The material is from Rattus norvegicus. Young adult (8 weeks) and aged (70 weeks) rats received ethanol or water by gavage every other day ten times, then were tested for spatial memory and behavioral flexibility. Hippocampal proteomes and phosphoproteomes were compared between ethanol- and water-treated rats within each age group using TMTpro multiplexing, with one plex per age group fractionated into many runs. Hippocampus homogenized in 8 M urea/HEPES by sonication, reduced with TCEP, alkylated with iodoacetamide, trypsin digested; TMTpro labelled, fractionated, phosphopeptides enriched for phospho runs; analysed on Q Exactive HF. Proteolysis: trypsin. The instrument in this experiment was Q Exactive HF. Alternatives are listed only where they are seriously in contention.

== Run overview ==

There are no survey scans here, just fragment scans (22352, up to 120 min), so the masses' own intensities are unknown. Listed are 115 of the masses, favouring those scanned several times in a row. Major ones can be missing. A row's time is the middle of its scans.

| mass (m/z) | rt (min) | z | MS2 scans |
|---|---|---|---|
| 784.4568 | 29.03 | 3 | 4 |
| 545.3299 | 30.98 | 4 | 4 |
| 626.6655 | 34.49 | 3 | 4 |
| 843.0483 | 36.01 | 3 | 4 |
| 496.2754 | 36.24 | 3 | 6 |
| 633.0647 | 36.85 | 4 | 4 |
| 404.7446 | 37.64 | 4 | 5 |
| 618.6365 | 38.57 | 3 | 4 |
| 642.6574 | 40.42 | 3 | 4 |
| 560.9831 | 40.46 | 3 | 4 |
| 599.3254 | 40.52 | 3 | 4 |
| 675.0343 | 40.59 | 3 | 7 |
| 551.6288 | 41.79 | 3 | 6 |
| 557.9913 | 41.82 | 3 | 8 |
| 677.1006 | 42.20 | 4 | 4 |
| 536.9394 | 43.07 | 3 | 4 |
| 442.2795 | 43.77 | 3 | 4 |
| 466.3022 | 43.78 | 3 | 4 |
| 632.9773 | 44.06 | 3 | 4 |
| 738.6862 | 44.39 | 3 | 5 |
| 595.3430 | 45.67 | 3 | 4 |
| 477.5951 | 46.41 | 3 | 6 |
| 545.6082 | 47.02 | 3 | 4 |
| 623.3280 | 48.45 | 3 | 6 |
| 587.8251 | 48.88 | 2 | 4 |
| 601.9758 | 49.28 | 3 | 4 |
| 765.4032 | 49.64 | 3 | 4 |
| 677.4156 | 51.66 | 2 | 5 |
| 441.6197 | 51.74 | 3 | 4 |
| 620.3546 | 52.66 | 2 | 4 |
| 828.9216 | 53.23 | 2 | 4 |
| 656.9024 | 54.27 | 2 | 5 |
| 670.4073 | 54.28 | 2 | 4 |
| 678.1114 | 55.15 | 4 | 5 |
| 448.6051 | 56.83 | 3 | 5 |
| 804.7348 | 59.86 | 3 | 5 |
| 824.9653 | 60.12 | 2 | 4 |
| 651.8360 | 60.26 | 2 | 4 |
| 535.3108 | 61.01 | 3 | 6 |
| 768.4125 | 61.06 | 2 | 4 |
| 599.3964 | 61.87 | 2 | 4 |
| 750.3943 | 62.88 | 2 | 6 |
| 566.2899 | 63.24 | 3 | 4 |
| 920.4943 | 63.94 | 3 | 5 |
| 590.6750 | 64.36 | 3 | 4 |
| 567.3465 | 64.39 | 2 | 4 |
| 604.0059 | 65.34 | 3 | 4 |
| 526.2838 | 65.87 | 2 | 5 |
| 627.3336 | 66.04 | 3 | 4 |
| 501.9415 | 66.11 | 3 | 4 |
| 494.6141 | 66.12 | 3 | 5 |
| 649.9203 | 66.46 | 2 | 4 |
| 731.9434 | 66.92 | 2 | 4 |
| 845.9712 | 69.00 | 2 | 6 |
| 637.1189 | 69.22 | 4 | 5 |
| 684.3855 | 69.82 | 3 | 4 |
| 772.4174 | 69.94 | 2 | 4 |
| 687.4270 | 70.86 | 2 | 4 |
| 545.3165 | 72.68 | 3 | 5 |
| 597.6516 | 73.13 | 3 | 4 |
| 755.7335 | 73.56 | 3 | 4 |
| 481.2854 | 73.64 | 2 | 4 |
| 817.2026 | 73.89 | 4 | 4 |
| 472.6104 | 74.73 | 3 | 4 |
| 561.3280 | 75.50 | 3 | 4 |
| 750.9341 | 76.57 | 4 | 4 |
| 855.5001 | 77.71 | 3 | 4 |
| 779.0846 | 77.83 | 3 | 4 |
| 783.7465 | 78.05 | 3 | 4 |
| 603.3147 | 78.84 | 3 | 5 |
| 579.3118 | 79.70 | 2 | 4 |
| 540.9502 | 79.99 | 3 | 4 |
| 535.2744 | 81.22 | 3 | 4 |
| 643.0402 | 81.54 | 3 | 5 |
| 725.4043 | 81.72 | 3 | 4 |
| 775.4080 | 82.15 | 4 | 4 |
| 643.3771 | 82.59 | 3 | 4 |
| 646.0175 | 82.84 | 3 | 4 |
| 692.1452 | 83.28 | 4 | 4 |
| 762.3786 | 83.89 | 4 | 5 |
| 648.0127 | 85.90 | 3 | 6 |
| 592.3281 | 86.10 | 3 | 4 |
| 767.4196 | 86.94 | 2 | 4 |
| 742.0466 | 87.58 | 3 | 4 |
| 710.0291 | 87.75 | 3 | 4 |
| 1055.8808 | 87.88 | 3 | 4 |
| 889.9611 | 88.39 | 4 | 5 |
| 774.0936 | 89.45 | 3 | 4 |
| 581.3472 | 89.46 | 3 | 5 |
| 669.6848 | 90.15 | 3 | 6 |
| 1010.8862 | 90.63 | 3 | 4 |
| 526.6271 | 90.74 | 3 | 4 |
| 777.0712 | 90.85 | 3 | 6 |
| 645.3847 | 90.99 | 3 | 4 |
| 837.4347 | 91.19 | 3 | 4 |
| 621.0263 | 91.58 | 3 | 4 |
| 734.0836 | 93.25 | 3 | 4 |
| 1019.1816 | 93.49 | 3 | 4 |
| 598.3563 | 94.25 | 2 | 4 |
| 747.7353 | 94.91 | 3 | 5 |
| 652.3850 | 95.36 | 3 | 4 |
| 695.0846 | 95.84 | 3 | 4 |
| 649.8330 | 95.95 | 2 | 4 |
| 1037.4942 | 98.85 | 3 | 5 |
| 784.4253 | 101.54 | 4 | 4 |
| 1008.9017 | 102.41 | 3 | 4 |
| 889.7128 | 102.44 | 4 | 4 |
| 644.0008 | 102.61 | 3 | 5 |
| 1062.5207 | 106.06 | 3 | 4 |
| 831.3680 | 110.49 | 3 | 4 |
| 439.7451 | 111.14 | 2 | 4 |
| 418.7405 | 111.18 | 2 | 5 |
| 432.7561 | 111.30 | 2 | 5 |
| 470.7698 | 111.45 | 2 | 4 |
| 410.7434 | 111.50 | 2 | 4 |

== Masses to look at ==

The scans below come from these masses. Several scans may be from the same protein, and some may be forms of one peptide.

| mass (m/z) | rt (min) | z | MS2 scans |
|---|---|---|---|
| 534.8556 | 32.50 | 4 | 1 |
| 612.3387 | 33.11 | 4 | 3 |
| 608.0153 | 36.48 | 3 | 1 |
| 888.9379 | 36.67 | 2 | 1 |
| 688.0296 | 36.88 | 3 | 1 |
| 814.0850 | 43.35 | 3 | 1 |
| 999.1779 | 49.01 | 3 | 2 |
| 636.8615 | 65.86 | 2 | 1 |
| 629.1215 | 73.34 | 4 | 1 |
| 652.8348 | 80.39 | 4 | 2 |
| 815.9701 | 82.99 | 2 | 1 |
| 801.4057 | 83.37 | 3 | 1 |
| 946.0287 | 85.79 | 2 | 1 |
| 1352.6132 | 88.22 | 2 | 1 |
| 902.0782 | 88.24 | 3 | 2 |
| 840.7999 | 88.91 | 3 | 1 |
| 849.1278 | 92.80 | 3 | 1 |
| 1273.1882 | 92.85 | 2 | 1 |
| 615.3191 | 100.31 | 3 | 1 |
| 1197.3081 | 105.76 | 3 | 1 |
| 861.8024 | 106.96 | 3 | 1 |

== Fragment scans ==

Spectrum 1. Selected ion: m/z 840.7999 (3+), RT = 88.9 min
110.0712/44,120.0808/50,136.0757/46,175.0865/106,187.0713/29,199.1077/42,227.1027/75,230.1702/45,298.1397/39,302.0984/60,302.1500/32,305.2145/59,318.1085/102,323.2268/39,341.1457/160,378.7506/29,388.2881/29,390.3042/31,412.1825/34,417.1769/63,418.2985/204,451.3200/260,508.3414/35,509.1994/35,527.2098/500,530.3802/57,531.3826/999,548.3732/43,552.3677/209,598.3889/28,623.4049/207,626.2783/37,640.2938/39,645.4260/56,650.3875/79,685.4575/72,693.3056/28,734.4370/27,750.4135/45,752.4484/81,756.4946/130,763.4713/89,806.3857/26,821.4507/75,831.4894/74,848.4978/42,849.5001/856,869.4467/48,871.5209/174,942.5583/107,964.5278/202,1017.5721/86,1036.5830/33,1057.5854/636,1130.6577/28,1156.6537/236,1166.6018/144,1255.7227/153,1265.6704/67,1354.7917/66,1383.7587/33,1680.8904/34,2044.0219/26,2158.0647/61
Sequences that fit:
1. [TMTpro]-IIPGADADVVVW[Oxidation]DPEATK[TMTpro] (highly likely, 90%)
Annotation: [(187.07, "int(AD)"), (199.11, "int(PE-CO)"), (227.10, "int(PE)"), (298.14, "int(PEA)"), (302.10, "int(DAD)"), (302.15, "int(VW[Oxidation])"), (305.21, "cleaved tag"), (318.11, "int(W[Oxidation]D)"), (341.15, "int(PGAD)"), (390.30, "a1"), (412.18, "int(PGADA)"), (417.18, "int(VW[Oxidation]D)"), (418.30, "b1"), (451.32, "y1"), (527.21, "int(PGADAD)"), (531.38, "b2"), (552.37, "y2"), (623.40, "y3"), (685.46, "b4"), (734.44, "y4-H2O"), (752.45, "y4"), (756.49, "b5"), (831.49, "y5-H2O"), (849.50, "y5"), (871.52, "b6"), (942.56, "b7"), (964.53, "y6"), (1057.59, "b8"), (1156.65, "b9"), (1166.60, "y7"), (1255.72, "b10"), (1265.67, "y8"), (1354.79, "b11")]

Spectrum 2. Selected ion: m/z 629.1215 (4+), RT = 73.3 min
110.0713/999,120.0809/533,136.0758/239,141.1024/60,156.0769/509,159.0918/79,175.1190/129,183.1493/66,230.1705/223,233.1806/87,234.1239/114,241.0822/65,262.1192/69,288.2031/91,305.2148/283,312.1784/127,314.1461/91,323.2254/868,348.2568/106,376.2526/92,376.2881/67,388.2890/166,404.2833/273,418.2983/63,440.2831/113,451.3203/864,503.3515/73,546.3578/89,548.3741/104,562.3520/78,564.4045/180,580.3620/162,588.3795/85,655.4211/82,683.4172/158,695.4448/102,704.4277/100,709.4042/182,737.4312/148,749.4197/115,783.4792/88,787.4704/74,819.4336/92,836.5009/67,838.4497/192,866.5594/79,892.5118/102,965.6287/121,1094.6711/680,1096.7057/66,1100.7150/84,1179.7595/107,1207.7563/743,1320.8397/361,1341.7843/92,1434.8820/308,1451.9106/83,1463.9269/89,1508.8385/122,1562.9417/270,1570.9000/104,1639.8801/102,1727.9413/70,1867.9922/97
Sequences that fit:
1. [TMTpro]-EK[TMTpro]VELLNQLEEEK[TMTpro] (almost certain, 99%)
Annotation: [(305.21, "cleaved tag"), (451.32, "y1"), (562.35, "y2-H2O"), (580.36, "y2"), (709.40, "y3"), (838.45, "y4"), (866.56, "b2"), (965.63, "b3"), (1094.67, "b4"), (1179.76, "a5"), (1207.76, "b5"), (1320.84, "b6"), (1434.88, "b7"), (1562.94, "b8")]

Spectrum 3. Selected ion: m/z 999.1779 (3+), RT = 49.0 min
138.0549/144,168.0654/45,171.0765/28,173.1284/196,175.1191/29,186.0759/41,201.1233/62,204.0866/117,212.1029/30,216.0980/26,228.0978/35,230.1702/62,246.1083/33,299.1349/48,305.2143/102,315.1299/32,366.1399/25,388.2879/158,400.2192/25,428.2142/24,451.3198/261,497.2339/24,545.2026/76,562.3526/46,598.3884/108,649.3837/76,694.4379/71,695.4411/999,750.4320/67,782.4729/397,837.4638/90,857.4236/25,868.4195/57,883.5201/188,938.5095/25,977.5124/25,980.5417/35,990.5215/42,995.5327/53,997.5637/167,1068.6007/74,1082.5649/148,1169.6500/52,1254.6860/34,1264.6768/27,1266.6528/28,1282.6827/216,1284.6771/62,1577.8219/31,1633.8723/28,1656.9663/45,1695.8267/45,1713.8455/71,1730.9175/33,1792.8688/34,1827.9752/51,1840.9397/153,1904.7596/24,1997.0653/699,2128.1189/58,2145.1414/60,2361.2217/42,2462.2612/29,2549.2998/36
Sequences that fit:
1. SISGTSTSEK[TMTpro]PNSMDTANTSPFK[TMTpro] (almost certain, 99%)
Annotation: [(173.13, "a2"), (201.12, "b2"), (212.10, "int(PN)"), (216.10, "int(NT)"), (228.10, "int(SGT-H2O)"), (246.11, "int(SGT)"), (299.13, "int(PNS)"), (305.21, "cleaved tag"), (428.21, "b5-H2O"), (451.32, "y1"), (545.20, "int(PNSMD)"), (562.35, "int(EK[TMTpro])"), (598.39, "y2"), (649.38, "int(SEK[TMTpro])"), (695.44, "y3"), (750.43, "int(TSEK[TMTpro])"), (782.47, "y4"), (857.42, "y13(2+)"), (883.52, "y5"), (980.54, "y6-NH3"), (997.56, "y6"), (1068.60, "y7"), (1169.65, "y8"), (1254.69, "a10"), (1264.68, "b10-H2O"), (1282.68, "b10"), (1284.68, "y9"), (1695.83, "y13-H2O"), (1713.85, "y13"), (2128.12, "y14-H2O")]

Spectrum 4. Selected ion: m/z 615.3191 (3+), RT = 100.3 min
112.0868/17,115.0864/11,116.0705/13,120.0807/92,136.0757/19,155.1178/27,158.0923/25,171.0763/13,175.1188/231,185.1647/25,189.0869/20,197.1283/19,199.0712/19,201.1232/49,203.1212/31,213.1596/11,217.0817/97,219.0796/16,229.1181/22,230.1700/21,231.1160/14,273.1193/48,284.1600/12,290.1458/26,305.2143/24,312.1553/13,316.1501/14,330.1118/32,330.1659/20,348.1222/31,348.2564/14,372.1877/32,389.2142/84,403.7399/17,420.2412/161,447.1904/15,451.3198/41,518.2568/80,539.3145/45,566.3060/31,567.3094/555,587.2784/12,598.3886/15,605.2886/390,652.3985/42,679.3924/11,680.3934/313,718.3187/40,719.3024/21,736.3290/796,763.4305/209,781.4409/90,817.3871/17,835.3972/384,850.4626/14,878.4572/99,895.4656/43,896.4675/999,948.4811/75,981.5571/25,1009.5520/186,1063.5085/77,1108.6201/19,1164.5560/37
Sequences that fit:
1. [TMTpro]-DFLTDLVMSEVDR (almost certain, 99%)
Annotation: [(112.09, "Imm-R-NH3"), (120.08, "Imm-F"), (158.09, "y1-NH3"), (175.12, "y1"), (185.16, "int(LV-CO)"), (189.09, "int(TD-CO)"), (199.07, "int(TD-H2O)"), (201.12, "int(DL-CO)"), (203.12, "int(VM-CO)"), (213.16, "int(LV)"), (217.08, "int(TD)"), (219.08, "int(MS)"), (229.12, "int(DL)"), (231.12, "int(VM)"), (273.12, "y2-NH3"), (290.15, "y2"), (305.21, "cleaved tag"), (312.16, "int(LTD-H2O)"), (316.15, "int(SEV)"), (330.11, "int(MSE-H2O)"), (330.17, "int(LTD)"), (348.12, "int(MSE)"), (372.19, "y3-NH3"), (389.21, "y3"), (420.24, "b1"), (447.19, "int(VMSE)"), (518.26, "y4"), (539.31, "a2"), (567.31, "b2"), (587.28, "y5-H2O"), (605.29, "y5"), (652.40, "a3"), (680.39, "b3"), (718.32, "y6-H2O"), (719.30, "y6-NH3"), (736.33, "y6"), (763.43, "b4-H2O"), (781.44, "b4"), (817.39, "y7-H2O"), (835.40, "y7"), (878.46, "b5-H2O"), (896.47, "b5"), (948.48, "y8"), (981.56, "a6"), (1009.55, "b6"), (1063.51, "y9"), (1108.62, "b7"), (1164.56, "y10")]

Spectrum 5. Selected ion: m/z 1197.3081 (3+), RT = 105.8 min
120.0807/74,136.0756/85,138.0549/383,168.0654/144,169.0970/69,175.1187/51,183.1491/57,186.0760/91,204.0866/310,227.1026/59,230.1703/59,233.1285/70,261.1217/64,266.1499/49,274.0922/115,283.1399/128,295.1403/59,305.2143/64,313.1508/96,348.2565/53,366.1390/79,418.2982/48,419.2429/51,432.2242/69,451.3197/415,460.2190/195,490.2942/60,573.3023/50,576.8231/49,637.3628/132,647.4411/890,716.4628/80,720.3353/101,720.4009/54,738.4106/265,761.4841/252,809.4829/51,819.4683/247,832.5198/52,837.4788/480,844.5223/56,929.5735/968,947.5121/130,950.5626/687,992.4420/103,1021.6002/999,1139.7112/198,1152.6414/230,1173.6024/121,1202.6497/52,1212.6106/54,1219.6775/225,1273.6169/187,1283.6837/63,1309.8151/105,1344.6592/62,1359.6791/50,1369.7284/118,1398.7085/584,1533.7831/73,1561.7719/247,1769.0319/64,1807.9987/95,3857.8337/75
Sequences that fit:
1. [TMTpro]-NAFTVLAMMDYPYPTNFLGPLPANPVK[TMTpro] (almost certain, 99%)
Annotation: [(120.08, "Imm-F"), (136.08, "Imm-Y"), (169.10, "int(PA)"), (233.13, "int(YP-CO)"), (261.12, "int(YP)"), (283.14, "int(PAN)"), (295.14, "int(PTN-H2O)"), (305.21, "cleaved tag"), (313.15, "int(PTN)"), (432.22, "int(NFLG)"), (451.32, "y1"), (460.22, "int(PTNF)"), (490.29, "b2"), (573.30, "int(PTNFL)"), (637.36, "b3"), (647.44, "y3"), (720.34, "int(PYPTNF)"), (720.40, "b4-H2O"), (738.41, "b4"), (761.48, "y4"), (809.48, "a5"), (819.47, "b5-H2O"), (832.52, "y5"), (837.48, "b5"), (929.57, "y6"), (950.56, "b6"), (1021.60, "b7"), (1139.71, "y8"), (1152.64, "b8"), (1283.68, "b9"), (1309.82, "y10"), (1398.71, "b10"), (1533.78, "a11"), (1561.77, "b11"), (1769.03, "y14")]

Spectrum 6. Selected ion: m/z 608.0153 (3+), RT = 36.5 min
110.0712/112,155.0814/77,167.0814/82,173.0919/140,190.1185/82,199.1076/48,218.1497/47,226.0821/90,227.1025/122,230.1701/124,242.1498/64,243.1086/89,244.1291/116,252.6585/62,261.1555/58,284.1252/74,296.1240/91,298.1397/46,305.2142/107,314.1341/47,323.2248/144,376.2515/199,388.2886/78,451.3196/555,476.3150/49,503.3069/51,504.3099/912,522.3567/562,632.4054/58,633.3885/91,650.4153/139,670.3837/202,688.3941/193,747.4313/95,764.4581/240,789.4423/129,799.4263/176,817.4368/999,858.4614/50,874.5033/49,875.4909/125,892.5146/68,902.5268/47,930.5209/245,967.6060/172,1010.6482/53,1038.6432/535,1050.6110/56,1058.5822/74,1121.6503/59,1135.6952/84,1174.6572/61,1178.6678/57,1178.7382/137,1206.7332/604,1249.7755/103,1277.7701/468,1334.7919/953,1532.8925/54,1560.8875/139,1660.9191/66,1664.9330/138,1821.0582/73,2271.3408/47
Sequences that fit:
1. [TMTpro]-AQPSEIQNQAK[TMTpro] (almost certain, 99%)
Annotation: [(242.15, "int(IQ)"), (243.11, "int(QN)"), (296.12, "int(PSE-H2O)"), (305.21, "cleaved tag"), (314.13, "int(PSE)"), (376.25, "b1"), (451.32, "y1"), (476.32, "a2"), (503.31, "y6(2+)"), (504.31, "b2"), (522.36, "y2"), (632.41, "y3-H2O"), (633.39, "y3-NH3"), (650.42, "y3"), (670.38, "b4-H2O"), (688.39, "b4"), (747.43, "y4-NH3"), (764.46, "y4"), (789.44, "a5"), (799.43, "b5-H2O"), (817.44, "b5"), (875.49, "y5-NH3"), (892.51, "y5"), (902.53, "a6"), (930.52, "b6"), (1058.58, "b7")]

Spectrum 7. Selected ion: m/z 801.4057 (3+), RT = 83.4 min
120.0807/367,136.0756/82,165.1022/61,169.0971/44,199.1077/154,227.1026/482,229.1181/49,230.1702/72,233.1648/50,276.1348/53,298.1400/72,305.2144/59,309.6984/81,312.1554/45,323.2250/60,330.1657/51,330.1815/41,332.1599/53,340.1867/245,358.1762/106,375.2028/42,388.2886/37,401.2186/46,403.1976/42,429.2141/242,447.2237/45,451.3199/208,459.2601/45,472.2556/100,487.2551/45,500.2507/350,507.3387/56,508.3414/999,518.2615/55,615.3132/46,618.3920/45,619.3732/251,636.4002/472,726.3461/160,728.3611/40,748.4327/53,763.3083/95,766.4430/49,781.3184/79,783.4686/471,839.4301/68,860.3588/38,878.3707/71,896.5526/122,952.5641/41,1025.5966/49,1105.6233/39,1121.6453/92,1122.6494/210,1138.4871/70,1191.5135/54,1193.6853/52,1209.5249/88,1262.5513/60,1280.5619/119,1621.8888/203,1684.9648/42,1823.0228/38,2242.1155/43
Sequences that fit:
1. LDTFC[Carbamidomethyl]GSPPYAAPELFQGK[TMTpro] (almost certain, 99%)
Annotation: [(120.08, "Imm-F"), (136.08, "Imm-Y"), (169.10, "int(AP)"), (199.11, "int(PE-CO)"), (227.10, "int(PE)"), (229.12, "b2"), (276.13, "int(FQ)"), (298.14, "int(APE)"), (305.21, "cleaved tag"), (312.16, "b3-H2O"), (330.17, "b3"), (332.16, "int(PYA)"), (340.19, "int(PEL)"), (358.18, "int(PPY)"), (403.20, "int(PYAA)"), (429.21, "int(PPYA)"), (451.32, "y1"), (487.26, "int(PELF)"), (500.25, "int(PPYAA)"), (508.34, "y2"), (518.26, "int(ELFQ)"), (615.31, "int(PELFQ)"), (618.39, "y3-H2O"), (619.37, "y3-NH3"), (636.40, "y3"), (763.31, "b7-H2O"), (766.44, "y4-NH3"), (781.32, "b7"), (783.47, "y4"), (860.36, "b8-H2O"), (878.37, "b8"), (896.55, "y5"), (1025.60, "y6"), (1105.62, "y7-NH3"), (1122.65, "y7"), (1138.49, "b10"), (1191.51, "b11-H2O"), (1193.69, "y8"), (1209.52, "b11"), (1262.55, "b12-H2O"), (1280.56, "b12"), (1621.89, "y12")]

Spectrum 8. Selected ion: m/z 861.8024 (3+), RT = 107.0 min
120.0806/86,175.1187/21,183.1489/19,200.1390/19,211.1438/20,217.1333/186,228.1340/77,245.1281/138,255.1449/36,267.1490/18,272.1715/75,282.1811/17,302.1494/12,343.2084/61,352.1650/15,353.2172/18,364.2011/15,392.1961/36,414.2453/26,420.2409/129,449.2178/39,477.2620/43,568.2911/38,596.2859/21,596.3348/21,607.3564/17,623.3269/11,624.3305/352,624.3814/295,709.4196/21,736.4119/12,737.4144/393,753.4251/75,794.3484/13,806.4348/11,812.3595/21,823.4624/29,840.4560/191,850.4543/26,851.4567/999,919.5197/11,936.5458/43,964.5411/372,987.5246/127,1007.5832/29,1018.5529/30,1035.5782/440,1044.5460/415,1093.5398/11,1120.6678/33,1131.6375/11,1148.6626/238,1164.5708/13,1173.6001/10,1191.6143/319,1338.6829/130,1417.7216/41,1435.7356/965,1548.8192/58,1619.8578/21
Sequences that fit: unassigned

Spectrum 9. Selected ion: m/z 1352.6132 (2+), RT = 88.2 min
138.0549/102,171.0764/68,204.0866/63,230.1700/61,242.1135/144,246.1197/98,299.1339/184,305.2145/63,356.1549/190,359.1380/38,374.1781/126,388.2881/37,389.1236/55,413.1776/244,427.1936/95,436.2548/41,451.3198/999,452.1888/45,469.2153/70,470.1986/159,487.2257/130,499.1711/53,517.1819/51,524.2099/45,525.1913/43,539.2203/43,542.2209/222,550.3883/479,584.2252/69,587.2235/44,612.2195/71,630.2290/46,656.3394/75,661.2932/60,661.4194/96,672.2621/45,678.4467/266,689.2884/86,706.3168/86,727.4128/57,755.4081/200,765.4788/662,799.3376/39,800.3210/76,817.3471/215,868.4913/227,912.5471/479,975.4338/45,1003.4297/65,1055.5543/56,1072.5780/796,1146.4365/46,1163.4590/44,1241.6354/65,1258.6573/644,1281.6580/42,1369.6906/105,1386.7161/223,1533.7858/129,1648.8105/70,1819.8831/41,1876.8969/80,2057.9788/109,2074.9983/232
Sequences that fit:
1. [Acetyl]-AGAGGGGC[Carbamidomethyl]PTGGNDFQWC[Carbamidomethyl]FSQVK[TMTpro] (almost certain, 99%)
Annotation: [(171.08, "b2"), (242.11, "b3"), (299.13, "b4"), (305.21, "cleaved tag"), (356.15, "b5"), (359.14, "int(C[Carbamidomethyl]PT)"), (413.18, "b6"), (427.19, "int(PTGGN)"), (451.32, "y1"), (452.19, "b7-H2O"), (470.20, "b7"), (542.22, "int(PTGGND)"), (550.39, "y2"), (612.22, "b8-H2O"), (630.23, "b8"), (661.42, "y3-NH3"), (678.45, "y3"), (765.48, "y4"), (912.55, "y5"), (1055.55, "y6-NH3"), (1072.58, "y6"), (1241.64, "y7-NH3"), (1258.66, "y7"), (1369.69, "y8-NH3"), (1386.72, "y8"), (1533.79, "y9"), (1648.81, "y10"), (1819.88, "y12"), (1876.90, "y13"), (2057.98, "y15-NH3"), (2075.00, "y15")]

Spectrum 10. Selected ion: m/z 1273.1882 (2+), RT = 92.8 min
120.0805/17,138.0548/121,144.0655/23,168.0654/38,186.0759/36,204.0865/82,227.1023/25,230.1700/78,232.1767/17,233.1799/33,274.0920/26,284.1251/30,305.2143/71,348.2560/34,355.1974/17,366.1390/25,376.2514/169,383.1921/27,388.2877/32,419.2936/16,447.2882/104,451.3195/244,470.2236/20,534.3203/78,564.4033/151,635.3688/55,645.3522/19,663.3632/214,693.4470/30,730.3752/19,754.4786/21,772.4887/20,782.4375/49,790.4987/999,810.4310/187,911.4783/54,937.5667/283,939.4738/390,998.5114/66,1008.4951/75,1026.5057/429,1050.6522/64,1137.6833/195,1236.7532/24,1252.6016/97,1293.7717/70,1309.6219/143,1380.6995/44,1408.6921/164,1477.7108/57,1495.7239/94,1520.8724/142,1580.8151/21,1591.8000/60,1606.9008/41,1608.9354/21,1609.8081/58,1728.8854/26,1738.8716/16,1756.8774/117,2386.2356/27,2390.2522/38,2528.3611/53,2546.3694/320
Sequences that fit:
1. [TMTpro]-AASEFESPEGVSLFPELK[TMTpro] (almost certain, 99%)
Annotation: [(120.08, "Imm-F"), (227.10, "int(PE)"), (284.13, "int(PEG)"), (305.21, "cleaved tag"), (348.26, "a1"), (376.25, "b1"), (383.19, "int(PEGV)"), (419.29, "a2"), (447.29, "b2"), (451.32, "y1"), (470.22, "int(PEGVS)"), (534.32, "b3"), (564.40, "y2"), (635.37, "a4"), (645.35, "b4-H2O"), (663.36, "b4"), (693.45, "y3"), (772.49, "y4-H2O"), (782.44, "a5"), (790.50, "y4"), (810.43, "b5"), (911.48, "a6"), (937.57, "y5"), (939.47, "b6"), (998.51, "a7"), (1008.50, "b7-H2O"), (1026.51, "b7"), (1050.65, "y6"), (1137.68, "y7"), (1236.75, "y8"), (1252.60, "b9"), (1293.77, "y9"), (1309.62, "b10"), (1380.70, "a11"), (1408.69, "b11"), (1477.71, "b12-H2O"), (1495.72, "b12"), (1606.90, "y12")]

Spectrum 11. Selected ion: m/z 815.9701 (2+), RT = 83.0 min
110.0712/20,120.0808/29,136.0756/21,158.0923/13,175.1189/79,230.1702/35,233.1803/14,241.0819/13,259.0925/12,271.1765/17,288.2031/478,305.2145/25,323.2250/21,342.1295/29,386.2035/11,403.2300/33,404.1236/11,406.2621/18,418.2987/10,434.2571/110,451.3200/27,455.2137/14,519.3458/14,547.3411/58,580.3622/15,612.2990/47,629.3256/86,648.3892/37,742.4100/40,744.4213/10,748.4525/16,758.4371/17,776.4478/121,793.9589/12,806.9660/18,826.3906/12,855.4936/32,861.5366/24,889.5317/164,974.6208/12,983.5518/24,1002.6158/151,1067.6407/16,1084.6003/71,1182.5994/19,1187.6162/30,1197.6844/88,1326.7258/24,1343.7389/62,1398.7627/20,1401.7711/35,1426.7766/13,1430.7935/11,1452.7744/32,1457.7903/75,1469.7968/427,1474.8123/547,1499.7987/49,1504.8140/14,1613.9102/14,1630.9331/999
Sequences that fit:
1. [TMTpro]-EITQLLPEDLR (almost certain, 99%)
Annotation: [(158.09, "y1-NH3"), (175.12, "y1"), (271.18, "y2-NH3"), (288.20, "y2"), (305.21, "cleaved tag"), (342.13, "int(PED)"), (386.20, "y3-NH3"), (403.23, "y3"), (406.26, "a1"), (434.26, "b1"), (455.21, "int(LPED)"), (519.35, "a2"), (547.34, "b2"), (612.30, "y5-NH3"), (629.33, "y5"), (648.39, "b3"), (742.41, "y6"), (748.45, "a4"), (758.44, "b4-H2O"), (776.45, "b4"), (806.97, "p-H2O(2+)"), (855.49, "y7"), (861.54, "a5"), (889.53, "b5"), (974.62, "a6"), (983.55, "y8"), (1002.62, "b6"), (1084.60, "y9"), (1197.68, "y10"), (1343.74, "b9"), (1630.93, "p")]

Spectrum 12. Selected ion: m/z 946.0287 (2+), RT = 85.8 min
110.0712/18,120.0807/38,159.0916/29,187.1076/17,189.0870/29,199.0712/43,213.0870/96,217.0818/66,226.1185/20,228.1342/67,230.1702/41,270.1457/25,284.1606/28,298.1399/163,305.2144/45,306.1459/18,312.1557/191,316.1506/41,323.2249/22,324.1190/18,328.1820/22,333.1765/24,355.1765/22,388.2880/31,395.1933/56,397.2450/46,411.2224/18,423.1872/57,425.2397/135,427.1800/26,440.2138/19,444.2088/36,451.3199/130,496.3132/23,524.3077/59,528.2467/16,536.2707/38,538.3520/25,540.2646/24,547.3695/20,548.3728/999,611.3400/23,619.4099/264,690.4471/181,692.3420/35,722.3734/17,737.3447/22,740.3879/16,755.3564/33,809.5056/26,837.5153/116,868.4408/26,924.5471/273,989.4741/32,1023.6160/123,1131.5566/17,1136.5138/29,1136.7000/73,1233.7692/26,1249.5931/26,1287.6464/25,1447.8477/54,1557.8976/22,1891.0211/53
Sequences that fit:
1. DTVQPDVLVSFAAPK[TMTpro] (almost certain, 99%)
Annotation: [(120.08, "Imm-F"), (187.11, "int(VS)"), (189.09, "a2"), (199.07, "b2-H2O"), (213.09, "int(PD)"), (217.08, "b2"), (226.12, "int(QP)"), (228.13, "int(VQ)"), (298.14, "b3-H2O"), (305.21, "cleaved tag"), (306.15, "int(SFA)"), (312.16, "int(PDV)"), (316.15, "b3"), (425.24, "int(PDVL)"), (427.18, "b4-NH3"), (440.21, "int(VQPD)"), (444.21, "b4"), (451.32, "y1"), (524.31, "int(PDVLV)"), (548.37, "y2"), (611.34, "int(PDVLVS)"), (619.41, "y3"), (690.45, "y4"), (737.34, "b7-H2O"), (755.36, "b7"), (837.52, "y5"), (868.44, "b8"), (924.55, "y6"), (1023.62, "y7"), (1136.70, "y8"), (1447.85, "y11"), (1557.90, "y12-H2O")]

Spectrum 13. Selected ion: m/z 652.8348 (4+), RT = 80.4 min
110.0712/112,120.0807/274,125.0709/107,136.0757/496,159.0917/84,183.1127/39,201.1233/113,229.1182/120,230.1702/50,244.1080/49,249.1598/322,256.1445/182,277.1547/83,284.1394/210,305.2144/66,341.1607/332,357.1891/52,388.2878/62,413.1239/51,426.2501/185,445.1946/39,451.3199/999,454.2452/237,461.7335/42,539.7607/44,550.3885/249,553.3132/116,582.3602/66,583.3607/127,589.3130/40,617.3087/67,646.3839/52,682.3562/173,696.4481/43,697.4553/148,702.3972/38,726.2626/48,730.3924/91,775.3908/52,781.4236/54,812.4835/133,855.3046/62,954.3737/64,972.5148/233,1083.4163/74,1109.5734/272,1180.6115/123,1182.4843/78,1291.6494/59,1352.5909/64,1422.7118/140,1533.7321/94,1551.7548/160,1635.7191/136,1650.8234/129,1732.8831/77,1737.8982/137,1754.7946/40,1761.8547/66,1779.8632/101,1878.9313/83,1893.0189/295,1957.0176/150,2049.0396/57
Sequences that fit:
1. LYPWGIVEVENQAHC[Carbamidomethyl]DFVK[TMTpro] (almost certain, 99%)
Annotation: [(110.07, "Imm-H"), (120.08, "Imm-F"), (136.08, "Imm-Y"), (159.09, "Imm-W"), (201.12, "int(VE-CO)"), (229.12, "int(VE)"), (244.11, "int(WG)"), (249.16, "a2"), (256.14, "int(PW-CO)"), (277.15, "b2"), (284.14, "int(PW)"), (305.21, "cleaved tag"), (341.16, "int(PWG)"), (357.19, "int(WGI)"), (413.12, "int(HC[Carbamidomethyl]D)"), (451.32, "y1"), (454.25, "int(PWGI)"), (550.39, "y2"), (553.31, "int(PWGIV)"), (589.31, "a5"), (617.31, "b5"), (682.36, "int(PWGIVE)"), (697.46, "y3"), (702.40, "a6"), (730.39, "b6"), (812.48, "y4"), (972.51, "y5"), (1109.57, "y6"), (1180.61, "y7"), (1291.65, "y8-NH3"), (1422.71, "y9"), (1533.73, "y10-H2O"), (1551.75, "y10"), (1650.82, "y11"), (1761.85, "y12-H2O"), (1779.86, "y12"), (1878.93, "y13"), (2049.04, "y15")]

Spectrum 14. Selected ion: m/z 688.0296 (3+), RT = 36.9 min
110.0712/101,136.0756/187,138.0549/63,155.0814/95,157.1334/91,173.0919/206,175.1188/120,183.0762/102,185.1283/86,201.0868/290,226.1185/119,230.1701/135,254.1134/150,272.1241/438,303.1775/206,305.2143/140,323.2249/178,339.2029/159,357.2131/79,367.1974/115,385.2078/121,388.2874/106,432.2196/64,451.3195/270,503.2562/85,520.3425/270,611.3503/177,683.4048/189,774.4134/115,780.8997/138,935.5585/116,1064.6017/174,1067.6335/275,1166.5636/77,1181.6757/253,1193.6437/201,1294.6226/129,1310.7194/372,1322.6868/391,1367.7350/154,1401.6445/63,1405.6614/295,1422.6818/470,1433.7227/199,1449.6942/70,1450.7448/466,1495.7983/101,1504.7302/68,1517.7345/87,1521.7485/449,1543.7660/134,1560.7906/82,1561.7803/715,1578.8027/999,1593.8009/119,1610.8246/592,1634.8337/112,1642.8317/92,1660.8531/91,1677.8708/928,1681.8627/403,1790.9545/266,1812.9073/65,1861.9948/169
Sequences that fit:
1. EAALVQQEEEK[TMTpro]AEQR (almost certain, 99%)
Annotation: [(157.13, "int(AL-CO)"), (173.09, "a2"), (175.12, "y1"), (183.08, "b2-H2O"), (185.13, "int(AL)"), (201.09, "b2"), (254.11, "b3-H2O"), (272.12, "b3"), (303.18, "y2"), (305.21, "cleaved tag"), (357.21, "a4"), (367.20, "b4-H2O"), (385.21, "b4"), (432.22, "y3"), (503.26, "y4"), (780.90, "y10-H2O(2+)"), (935.56, "y5"), (1064.60, "y6"), (1193.64, "y7"), (1322.69, "y8"), (1433.72, "y9-NH3"), (1450.74, "y9"), (1560.79, "y10-H2O"), (1561.78, "y10-NH3"), (1578.80, "y10"), (1660.85, "y11-NH3"), (1677.87, "y11"), (1790.95, "y12"), (1861.99, "y13")]

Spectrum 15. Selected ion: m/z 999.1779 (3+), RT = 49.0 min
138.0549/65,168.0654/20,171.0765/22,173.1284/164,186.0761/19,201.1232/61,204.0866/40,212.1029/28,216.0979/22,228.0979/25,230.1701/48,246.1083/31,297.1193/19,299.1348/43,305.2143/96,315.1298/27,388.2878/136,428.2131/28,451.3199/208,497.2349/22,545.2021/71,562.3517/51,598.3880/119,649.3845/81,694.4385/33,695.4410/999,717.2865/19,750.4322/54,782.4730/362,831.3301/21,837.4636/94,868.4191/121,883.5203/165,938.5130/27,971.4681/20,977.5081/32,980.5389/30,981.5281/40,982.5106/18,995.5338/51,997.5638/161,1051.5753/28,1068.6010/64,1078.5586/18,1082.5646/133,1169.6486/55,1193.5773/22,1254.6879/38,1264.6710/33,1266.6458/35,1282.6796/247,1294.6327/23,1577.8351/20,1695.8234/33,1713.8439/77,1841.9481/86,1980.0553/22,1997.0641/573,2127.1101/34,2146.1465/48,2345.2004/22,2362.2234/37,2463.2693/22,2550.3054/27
The same precursor as scan 3 and at about the same time. Recurring here: scan 3's y2, y3, y4, y5, y6, y7, y8 and y13.
Sequences that fit:
1. SISGTSTSEK[TMTpro]PNSMDTANTSPFK[TMTpro] (almost certain, 99%)
Annotation: [(173.13, "a2"), (201.12, "b2"), (212.10, "int(PN)"), (216.10, "int(NT)"), (228.10, "int(SGT-H2O)"), (246.11, "int(SGT)"), (299.13, "int(PNS)"), (305.21, "cleaved tag"), (428.21, "b5-H2O"), (451.32, "y1"), (545.20, "int(PNSMD)"), (562.35, "int(EK[TMTpro])"), (598.39, "y2"), (649.38, "int(SEK[TMTpro])"), (695.44, "y3"), (750.43, "int(TSEK[TMTpro])"), (782.47, "y4"), (883.52, "y5"), (980.54, "y6-NH3"), (997.56, "y6"), (1051.58, "y7-NH3"), (1068.60, "y7"), (1169.65, "y8"), (1254.69, "a10"), (1264.67, "b10-H2O"), (1282.68, "b10"), (1695.82, "y13-H2O"), (1713.84, "y13"), (2146.15, "y14"), (2345.20, "y16-NH3"), (2362.22, "y16"), (2463.27, "y17"), (2550.31, "y18")]

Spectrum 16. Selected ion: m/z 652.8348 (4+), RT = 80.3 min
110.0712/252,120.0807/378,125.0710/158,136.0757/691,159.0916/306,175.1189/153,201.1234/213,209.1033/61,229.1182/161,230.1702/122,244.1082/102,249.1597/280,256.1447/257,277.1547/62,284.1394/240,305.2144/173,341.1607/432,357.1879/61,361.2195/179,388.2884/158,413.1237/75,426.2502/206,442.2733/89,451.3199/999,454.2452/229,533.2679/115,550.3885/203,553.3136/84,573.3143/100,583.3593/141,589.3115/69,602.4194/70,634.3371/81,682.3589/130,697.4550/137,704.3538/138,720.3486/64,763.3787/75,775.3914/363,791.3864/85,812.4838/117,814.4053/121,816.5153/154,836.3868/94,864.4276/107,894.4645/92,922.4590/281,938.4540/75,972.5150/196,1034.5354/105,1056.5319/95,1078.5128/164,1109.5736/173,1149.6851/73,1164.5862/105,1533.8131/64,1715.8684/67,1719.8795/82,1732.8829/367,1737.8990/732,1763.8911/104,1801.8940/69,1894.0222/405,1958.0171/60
Same precursor as scan 13 and at about the same time. Recurring here: scan 13's b2, y1, y2, y3, y4, y5 and y6.
Sequences that fit:
1. LYPWGIVEVENQAHC[Carbamidomethyl]DFVK[TMTpro] (highly likely, 90%)
Annotation: [(110.07, "Imm-H"), (120.08, "Imm-F"), (136.08, "Imm-Y"), (159.09, "Imm-W"), (249.16, "a2"), (277.15, "b2"), (305.21, "cleaved tag"), (341.16, "int(PWG)"), (413.12, "int(HC[Carbamidomethyl]D)"), (451.32, "y1"), (454.25, "int(PWGI)"), (550.39, "y2"), (553.31, "int(PWGIV)"), (682.36, "int(PWGIVE)"), (697.46, "y3"), (812.48, "y4"), (972.52, "y5"), (1109.57, "y6")]

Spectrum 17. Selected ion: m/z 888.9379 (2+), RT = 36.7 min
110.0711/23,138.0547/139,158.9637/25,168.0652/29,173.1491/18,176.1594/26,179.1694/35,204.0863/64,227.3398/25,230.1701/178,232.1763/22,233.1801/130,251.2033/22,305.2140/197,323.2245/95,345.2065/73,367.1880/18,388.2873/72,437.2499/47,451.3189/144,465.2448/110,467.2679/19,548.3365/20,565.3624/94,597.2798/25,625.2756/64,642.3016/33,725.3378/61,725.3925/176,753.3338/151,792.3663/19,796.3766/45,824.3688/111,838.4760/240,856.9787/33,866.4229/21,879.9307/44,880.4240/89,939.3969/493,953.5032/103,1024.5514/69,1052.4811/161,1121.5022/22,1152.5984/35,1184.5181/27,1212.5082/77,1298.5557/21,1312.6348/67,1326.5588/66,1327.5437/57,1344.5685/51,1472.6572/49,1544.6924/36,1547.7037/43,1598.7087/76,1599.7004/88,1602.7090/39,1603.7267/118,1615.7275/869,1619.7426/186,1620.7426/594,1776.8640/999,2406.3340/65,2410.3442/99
Sequences that fit:
1. [TMTpro]-C[Carbamidomethyl]C[Carbamidomethyl]QADLC[Carbamidomethyl]NK[TMTpro] (almost certain, 99%)
Annotation: [(305.21, "cleaved tag"), (437.25, "a1"), (451.32, "y1"), (465.24, "b1"), (548.34, "y2-NH3"), (565.36, "y2"), (597.28, "a2"), (625.28, "b2"), (725.34, "a3"), (725.39, "y3"), (753.33, "b3"), (796.38, "a4"), (824.37, "b4"), (838.48, "y4"), (879.93, "p-H2O(2+)"), (880.42, "p-NH3(2+)"), (939.40, "b5"), (953.50, "y5"), (1052.48, "b6"), (1152.60, "y7"), (1184.52, "a7"), (1212.51, "b7"), (1298.56, "a8"), (1312.63, "y8"), (1326.56, "b8"), (1776.86, "p")]

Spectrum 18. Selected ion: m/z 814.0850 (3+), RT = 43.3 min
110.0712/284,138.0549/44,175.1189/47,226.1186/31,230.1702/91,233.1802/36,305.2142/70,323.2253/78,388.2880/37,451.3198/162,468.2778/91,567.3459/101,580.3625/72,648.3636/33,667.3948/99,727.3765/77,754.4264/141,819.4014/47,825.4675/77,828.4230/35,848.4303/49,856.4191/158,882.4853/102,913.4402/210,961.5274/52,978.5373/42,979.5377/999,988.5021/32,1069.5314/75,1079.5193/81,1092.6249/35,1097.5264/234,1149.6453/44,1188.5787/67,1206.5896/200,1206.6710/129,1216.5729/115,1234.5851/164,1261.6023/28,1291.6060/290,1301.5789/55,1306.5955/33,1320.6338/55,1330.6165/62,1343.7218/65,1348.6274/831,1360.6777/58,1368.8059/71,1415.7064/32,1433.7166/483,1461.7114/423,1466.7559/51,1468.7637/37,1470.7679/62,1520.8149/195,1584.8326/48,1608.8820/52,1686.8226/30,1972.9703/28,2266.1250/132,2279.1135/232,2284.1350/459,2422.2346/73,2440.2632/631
Sequences that fit:
1. [TMTpro]-YVC[Carbamidomethyl]EGPSHGGLPGASSEK[TMTpro] (almost certain, 99%)
Annotation: [(110.07, "Imm-H"), (226.12, "int(PGA)"), (305.21, "cleaved tag"), (451.32, "y1"), (468.28, "b1"), (567.35, "b2"), (580.36, "y2"), (667.39, "y3"), (727.38, "b3"), (754.43, "y4"), (825.47, "y5"), (828.42, "a4"), (848.43, "y15-H2O(2+)"), (856.42, "b4"), (882.49, "y6"), (913.44, "b5"), (961.53, "y7-H2O"), (979.54, "y7"), (1069.53, "a7"), (1079.52, "b7-H2O"), (1092.62, "y8"), (1097.53, "b7"), (1149.65, "y9"), (1206.59, "a8"), (1206.67, "y10"), (1216.57, "b8-H2O"), (1234.59, "b8"), (1291.61, "b9"), (1320.63, "a10"), (1330.62, "b10-H2O"), (1343.72, "y11"), (1348.63, "b10"), (1433.72, "a11"), (1461.71, "b11"), (1584.83, "y14"), (1686.82, "b14"), (1972.97, "y17")]

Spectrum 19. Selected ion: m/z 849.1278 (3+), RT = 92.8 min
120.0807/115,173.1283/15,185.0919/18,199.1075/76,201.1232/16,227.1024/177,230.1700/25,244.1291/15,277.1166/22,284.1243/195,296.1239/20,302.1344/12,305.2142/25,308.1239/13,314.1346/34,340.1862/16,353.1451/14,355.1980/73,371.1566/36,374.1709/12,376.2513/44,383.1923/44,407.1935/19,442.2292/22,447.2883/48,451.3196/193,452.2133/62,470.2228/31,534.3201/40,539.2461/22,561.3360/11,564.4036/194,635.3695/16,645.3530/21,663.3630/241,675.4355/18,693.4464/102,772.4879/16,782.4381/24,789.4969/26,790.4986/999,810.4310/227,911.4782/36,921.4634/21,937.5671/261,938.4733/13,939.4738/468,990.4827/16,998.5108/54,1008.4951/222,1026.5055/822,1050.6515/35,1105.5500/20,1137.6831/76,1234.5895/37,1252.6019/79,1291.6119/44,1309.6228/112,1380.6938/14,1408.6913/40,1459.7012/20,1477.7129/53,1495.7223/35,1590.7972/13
The same neutral mass as scan 10, in a different charge state and at about the same time. The peaks in common include that scan's b12, y1, y2, y3, y4, y5, y6 and y7.
Sequences that fit:
1. [TMTpro]-AASEFESPEGVSLFPELK[TMTpro] (almost certain, 99%)
Annotation: [(120.08, "Imm-F"), (173.13, "int(SL-CO)"), (185.09, "int(SP)"), (199.11, "int(PE-CO)"), (201.12, "int(SL)"), (227.10, "int(PE)"), (244.13, "int(GVS)"), (277.12, "int(EF)"), (284.12, "int(PEG)"), (296.12, "int(ESP-H2O)"), (305.21, "cleaved tag"), (314.13, "int(ESP)"), (340.19, "int(PEL)"), (371.16, "int(SPEG)"), (374.17, "int(FPE)"), (376.25, "b1"), (383.19, "int(PEGV)"), (447.29, "b2"), (451.32, "y1"), (470.22, "int(PEGVS)"), (534.32, "b3"), (564.40, "y2"), (635.37, "a4"), (645.35, "b4-H2O"), (663.36, "b4"), (675.44, "y3-H2O"), (693.45, "y3"), (772.49, "y4-H2O"), (782.44, "a5"), (790.50, "y4"), (810.43, "b5"), (911.48, "a6"), (921.46, "b6-H2O"), (937.57, "y5"), (939.47, "b6"), (998.51, "a7"), (1008.50, "b7-H2O"), (1026.51, "b7"), (1050.65, "y6"), (1105.55, "b8-H2O"), (1137.68, "y7"), (1234.59, "b9-H2O"), (1252.60, "b9"), (1291.61, "b10-H2O"), (1309.62, "b10"), (1380.69, "a11"), (1408.69, "b11"), (1477.71, "b12-H2O"), (1495.72, "b12"), (1590.80, "b13-H2O")]

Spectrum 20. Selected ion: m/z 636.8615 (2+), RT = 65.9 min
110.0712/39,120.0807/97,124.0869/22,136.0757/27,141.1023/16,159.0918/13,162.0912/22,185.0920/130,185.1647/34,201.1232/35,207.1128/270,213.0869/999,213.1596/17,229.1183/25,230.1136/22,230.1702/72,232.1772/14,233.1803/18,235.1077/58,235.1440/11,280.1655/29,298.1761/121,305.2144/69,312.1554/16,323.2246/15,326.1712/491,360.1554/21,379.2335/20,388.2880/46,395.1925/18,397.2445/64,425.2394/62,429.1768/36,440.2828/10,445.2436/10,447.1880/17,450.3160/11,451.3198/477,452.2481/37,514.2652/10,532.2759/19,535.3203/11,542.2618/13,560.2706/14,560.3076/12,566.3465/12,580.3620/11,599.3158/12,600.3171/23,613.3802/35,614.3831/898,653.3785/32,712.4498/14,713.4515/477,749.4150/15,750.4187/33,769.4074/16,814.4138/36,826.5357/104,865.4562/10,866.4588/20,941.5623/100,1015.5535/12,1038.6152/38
Sequences that fit:
1. SFPDIVYK[TMTpro] (almost certain, 99%)
Annotation: [(120.08, "Imm-F"), (136.08, "Imm-Y"), (185.09, "int(PD-CO)"), (185.16, "int(IV-CO)"), (201.12, "int(DI-CO)"), (207.11, "a2"), (213.09, "int(PD)"), (213.16, "int(IV)"), (229.12, "int(DI)"), (235.11, "b2"), (305.21, "cleaved tag"), (326.17, "int(PDI)"), (360.16, "int(FPD)"), (425.24, "int(PDIV)"), (429.18, "b4-H2O"), (447.19, "b4"), (451.32, "y1"), (532.28, "a5"), (542.26, "b5-H2O"), (560.27, "b5"), (614.38, "y2"), (713.45, "y3"), (826.54, "y4"), (941.56, "y5"), (1038.62, "y6")]

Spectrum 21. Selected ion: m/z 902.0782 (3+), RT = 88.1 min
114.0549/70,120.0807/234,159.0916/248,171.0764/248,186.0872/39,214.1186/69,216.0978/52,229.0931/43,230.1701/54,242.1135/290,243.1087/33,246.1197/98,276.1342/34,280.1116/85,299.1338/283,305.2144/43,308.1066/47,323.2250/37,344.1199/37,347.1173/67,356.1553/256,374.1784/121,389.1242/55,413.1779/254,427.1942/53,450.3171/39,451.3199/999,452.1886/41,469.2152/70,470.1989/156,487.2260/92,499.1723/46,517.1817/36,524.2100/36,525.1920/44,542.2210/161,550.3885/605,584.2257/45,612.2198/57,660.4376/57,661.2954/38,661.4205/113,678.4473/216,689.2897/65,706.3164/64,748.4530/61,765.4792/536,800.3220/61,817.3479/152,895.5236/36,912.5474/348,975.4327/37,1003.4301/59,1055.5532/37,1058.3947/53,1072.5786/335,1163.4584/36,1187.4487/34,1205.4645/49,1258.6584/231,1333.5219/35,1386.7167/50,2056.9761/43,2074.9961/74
Same neutral mass as scan 9, at another charge and at about the same time. Recurring here: that scan's y2, y3, y4, y5, y6, y7, y8 and y15.
Sequences that fit:
1. [Acetyl]-AGAGGGGC[Carbamidomethyl]PTGGNDFQWC[Carbamidomethyl]FSQVK[TMTpro] (almost certain, 99%)
Annotation: [(114.05, "b1"), (120.08, "Imm-F"), (159.09, "Imm-W"), (171.08, "b2"), (186.09, "int(GAG)"), (214.12, "a3"), (216.10, "int(SQ)"), (229.09, "int(GGN)"), (242.11, "b3"), (243.11, "int(GAGG)"), (276.13, "int(FQ)"), (280.11, "int(C[Carbamidomethyl]F-CO)"), (299.13, "b4"), (305.21, "cleaved tag"), (308.11, "int(C[Carbamidomethyl]F)"), (344.12, "int(GGND)"), (347.12, "int(WC[Carbamidomethyl])"), (356.16, "b5"), (413.18, "b6"), (427.19, "int(PTGGN)"), (451.32, "y1"), (452.19, "b7-H2O"), (470.20, "b7"), (542.22, "int(PTGGND)"), (550.39, "y2"), (612.22, "b8-H2O"), (660.44, "y3-H2O"), (661.42, "y3-NH3"), (678.45, "y3"), (748.45, "y4-NH3"), (765.48, "y4"), (895.52, "y5-NH3"), (912.55, "y5"), (1055.55, "y6-NH3"), (1072.58, "y6"), (1258.66, "y7"), (1386.72, "y8"), (2056.98, "y15-H2O"), (2075.00, "y15")]

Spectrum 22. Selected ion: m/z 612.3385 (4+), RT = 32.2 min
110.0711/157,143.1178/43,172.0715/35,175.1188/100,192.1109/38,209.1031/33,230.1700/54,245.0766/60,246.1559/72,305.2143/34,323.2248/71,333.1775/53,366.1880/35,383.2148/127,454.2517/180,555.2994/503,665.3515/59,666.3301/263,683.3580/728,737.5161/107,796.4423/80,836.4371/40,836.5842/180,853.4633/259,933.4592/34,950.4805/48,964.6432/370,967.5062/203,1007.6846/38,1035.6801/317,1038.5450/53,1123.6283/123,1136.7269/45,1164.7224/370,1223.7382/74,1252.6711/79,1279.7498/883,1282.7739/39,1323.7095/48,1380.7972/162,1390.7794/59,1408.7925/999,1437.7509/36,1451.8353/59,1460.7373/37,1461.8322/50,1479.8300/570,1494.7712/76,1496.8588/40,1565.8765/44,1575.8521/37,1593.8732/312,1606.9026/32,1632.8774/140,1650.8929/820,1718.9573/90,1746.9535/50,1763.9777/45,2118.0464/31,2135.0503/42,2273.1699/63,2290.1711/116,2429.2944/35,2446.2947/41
Sequences that fit:
1. [TMTpro]-K[TMTpro]VQAEDEANGLQTAHAR (almost certain, 99%)
Annotation: [(110.07, "Imm-H"), (172.07, "int(NG)"), (175.12, "y1"), (192.11, "y3(2+)"), (209.10, "int(AH)"), (245.08, "int(ED)"), (246.16, "y2"), (305.21, "cleaved tag"), (333.18, "y6-H2O(2+)"), (366.19, "y3-NH3"), (383.21, "y3"), (454.25, "y4"), (555.30, "y5"), (665.35, "y6-H2O"), (666.33, "y6-NH3"), (683.36, "y6"), (737.52, "b1"), (796.44, "y7"), (836.44, "y8-NH3"), (836.58, "b2"), (853.46, "y8"), (950.48, "y9-NH3"), (964.64, "b3"), (967.51, "y9"), (1007.68, "a4"), (1035.68, "b4"), (1038.55, "y10"), (1136.73, "a5"), (1164.72, "b5"), (1279.75, "b6"), (1380.80, "a7"), (1390.78, "b7-H2O"), (1408.79, "b7"), (1451.84, "a8"), (1479.83, "b8"), (1565.88, "a9"), (1575.85, "b9-H2O"), (1593.87, "b9"), (1632.88, "b10-H2O"), (1650.89, "b10"), (1746.95, "b11-NH3"), (1763.98, "b11")]

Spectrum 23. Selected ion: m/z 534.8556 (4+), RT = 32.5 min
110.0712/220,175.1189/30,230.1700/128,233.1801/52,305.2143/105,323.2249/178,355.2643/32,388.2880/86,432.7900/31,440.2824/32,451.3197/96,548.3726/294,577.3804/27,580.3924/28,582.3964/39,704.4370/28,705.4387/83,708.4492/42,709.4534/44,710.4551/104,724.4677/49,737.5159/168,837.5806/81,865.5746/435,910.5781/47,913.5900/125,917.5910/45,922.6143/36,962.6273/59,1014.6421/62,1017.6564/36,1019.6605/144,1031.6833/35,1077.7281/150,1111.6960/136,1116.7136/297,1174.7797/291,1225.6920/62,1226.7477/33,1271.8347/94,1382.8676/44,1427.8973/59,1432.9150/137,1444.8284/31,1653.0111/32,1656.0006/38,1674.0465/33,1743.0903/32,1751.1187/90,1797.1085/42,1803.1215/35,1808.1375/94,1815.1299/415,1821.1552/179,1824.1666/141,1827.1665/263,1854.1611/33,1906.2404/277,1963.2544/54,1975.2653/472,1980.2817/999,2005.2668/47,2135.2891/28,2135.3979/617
Sequences that fit:
1. [TMTpro]-K[TMTpro]QPPPK[TMTpro]PK[TMTpro] (almost certain, 99%)
Annotation: [(305.21, "cleaved tag"), (451.32, "y1"), (548.37, "y2"), (724.47, "int(PPPK[TMTpro])"), (737.52, "b1"), (837.58, "a2"), (865.57, "b2"), (962.63, "b3"), (1077.73, "y4"), (1174.78, "y5"), (1271.83, "y6"), (1382.87, "y7-NH3")]

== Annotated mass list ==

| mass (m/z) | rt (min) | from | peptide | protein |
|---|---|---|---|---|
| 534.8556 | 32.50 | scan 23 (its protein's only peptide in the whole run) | [TMTpro]-K[TMTpro]QPPPK[TMTpro]PK[TMTpro] | Myo16 (rests on one peptide) |
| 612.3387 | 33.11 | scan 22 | [TMTpro]-K[TMTpro]VQAEDEANGLQTAHAR | Clip1 |
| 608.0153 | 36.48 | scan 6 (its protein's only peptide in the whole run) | [TMTpro]-AQPSEIQNQAK[TMTpro] | Apoa2 (rests on one peptide) |
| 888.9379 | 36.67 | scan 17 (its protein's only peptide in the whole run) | [TMTpro]-C[Carbamidomethyl]C[Carbamidomethyl]QADLC[Carbamidomethyl]NK[TMTpro] | Cd59 (rests on one peptide) |
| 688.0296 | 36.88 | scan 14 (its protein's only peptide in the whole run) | EAALVQQEEEK[TMTpro]AEQR | Sart3 (rests on one peptide) |
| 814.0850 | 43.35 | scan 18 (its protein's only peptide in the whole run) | [TMTpro]-YVC[Carbamidomethyl]EGPSHGGLPGASSEK[TMTpro] | Nfkb1 (rests on one peptide) |
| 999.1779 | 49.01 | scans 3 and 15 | SISGTSTSEK[TMTpro]PNSMDTANTSPFK[TMTpro] | Rasal2 |
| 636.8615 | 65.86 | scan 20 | SFPDIVYK[TMTpro] | Dpysl5 |
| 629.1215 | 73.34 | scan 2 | [TMTpro]-EK[TMTpro]VELLNQLEEEK[TMTpro] | Clip1 |
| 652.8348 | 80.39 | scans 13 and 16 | LYPWGIVEVENQAHC[Carbamidomethyl]DFVK[TMTpro] | Septin5 |
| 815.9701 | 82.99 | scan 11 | [TMTpro]-EITQLLPEDLR | Hddc2 |
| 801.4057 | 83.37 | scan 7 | LDTFC[Carbamidomethyl]GSPPYAAPELFQGK[TMTpro] | Mark4 (or a close relative) |
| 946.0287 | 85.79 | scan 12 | DTVQPDVLVSFAAPK[TMTpro] | Yjefn3 |
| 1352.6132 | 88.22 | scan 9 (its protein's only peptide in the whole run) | [Acetyl]-AGAGGGGC[Carbamidomethyl]PTGGNDFQWC[Carbamidomethyl]FSQVK[TMTpro] | Ppp2r2d (rests on one peptide) |
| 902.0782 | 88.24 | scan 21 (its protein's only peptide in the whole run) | [Acetyl]-AGAGGGGC[Carbamidomethyl]PTGGNDFQWC[Carbamidomethyl]FSQVK[TMTpro] | Ppp2r2d (rests on one peptide) |
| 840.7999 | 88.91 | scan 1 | [TMTpro]-IIPGADADVVVW[Oxidation]DPEATK[TMTpro] | Dpysl5 |
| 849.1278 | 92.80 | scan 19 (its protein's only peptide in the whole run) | [TMTpro]-AASEFESPEGVSLFPELK[TMTpro] | Clstn1 (rests on one peptide) |
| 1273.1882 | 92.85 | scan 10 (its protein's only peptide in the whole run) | [TMTpro]-AASEFESPEGVSLFPELK[TMTpro] | Clstn1 (rests on one peptide) |
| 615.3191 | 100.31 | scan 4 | [TMTpro]-DFLTDLVMSEVDR | Rasal2 |
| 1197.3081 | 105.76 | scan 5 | [TMTpro]-NAFTVLAMMDYPYPTNFLGPLPANPVK[TMTpro] | Dpp7 |
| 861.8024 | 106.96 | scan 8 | unknown | - |

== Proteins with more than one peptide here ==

- Scans 1 and 20: 2 peptides of Dihydropyrimidinase-related protein 5 (Dpysl5, Q9JHU0). These scans cover residues 394-411 and 466-473 of its 564 residues.
- Scans 2 and 22: 2 peptides of CAP-Gly domain-containing linker protein 1 (Clip1, Q9JK25). These scans cover residues 127-143 and 422-434 of its 1320 residues.
- Scans 3, 4 and 15: 2 peptides of RAS protein activator like 2 (Rasal2, A0A8I6ABU3). These scans cover residues 163-185 and 494-506 of its 1332 residues.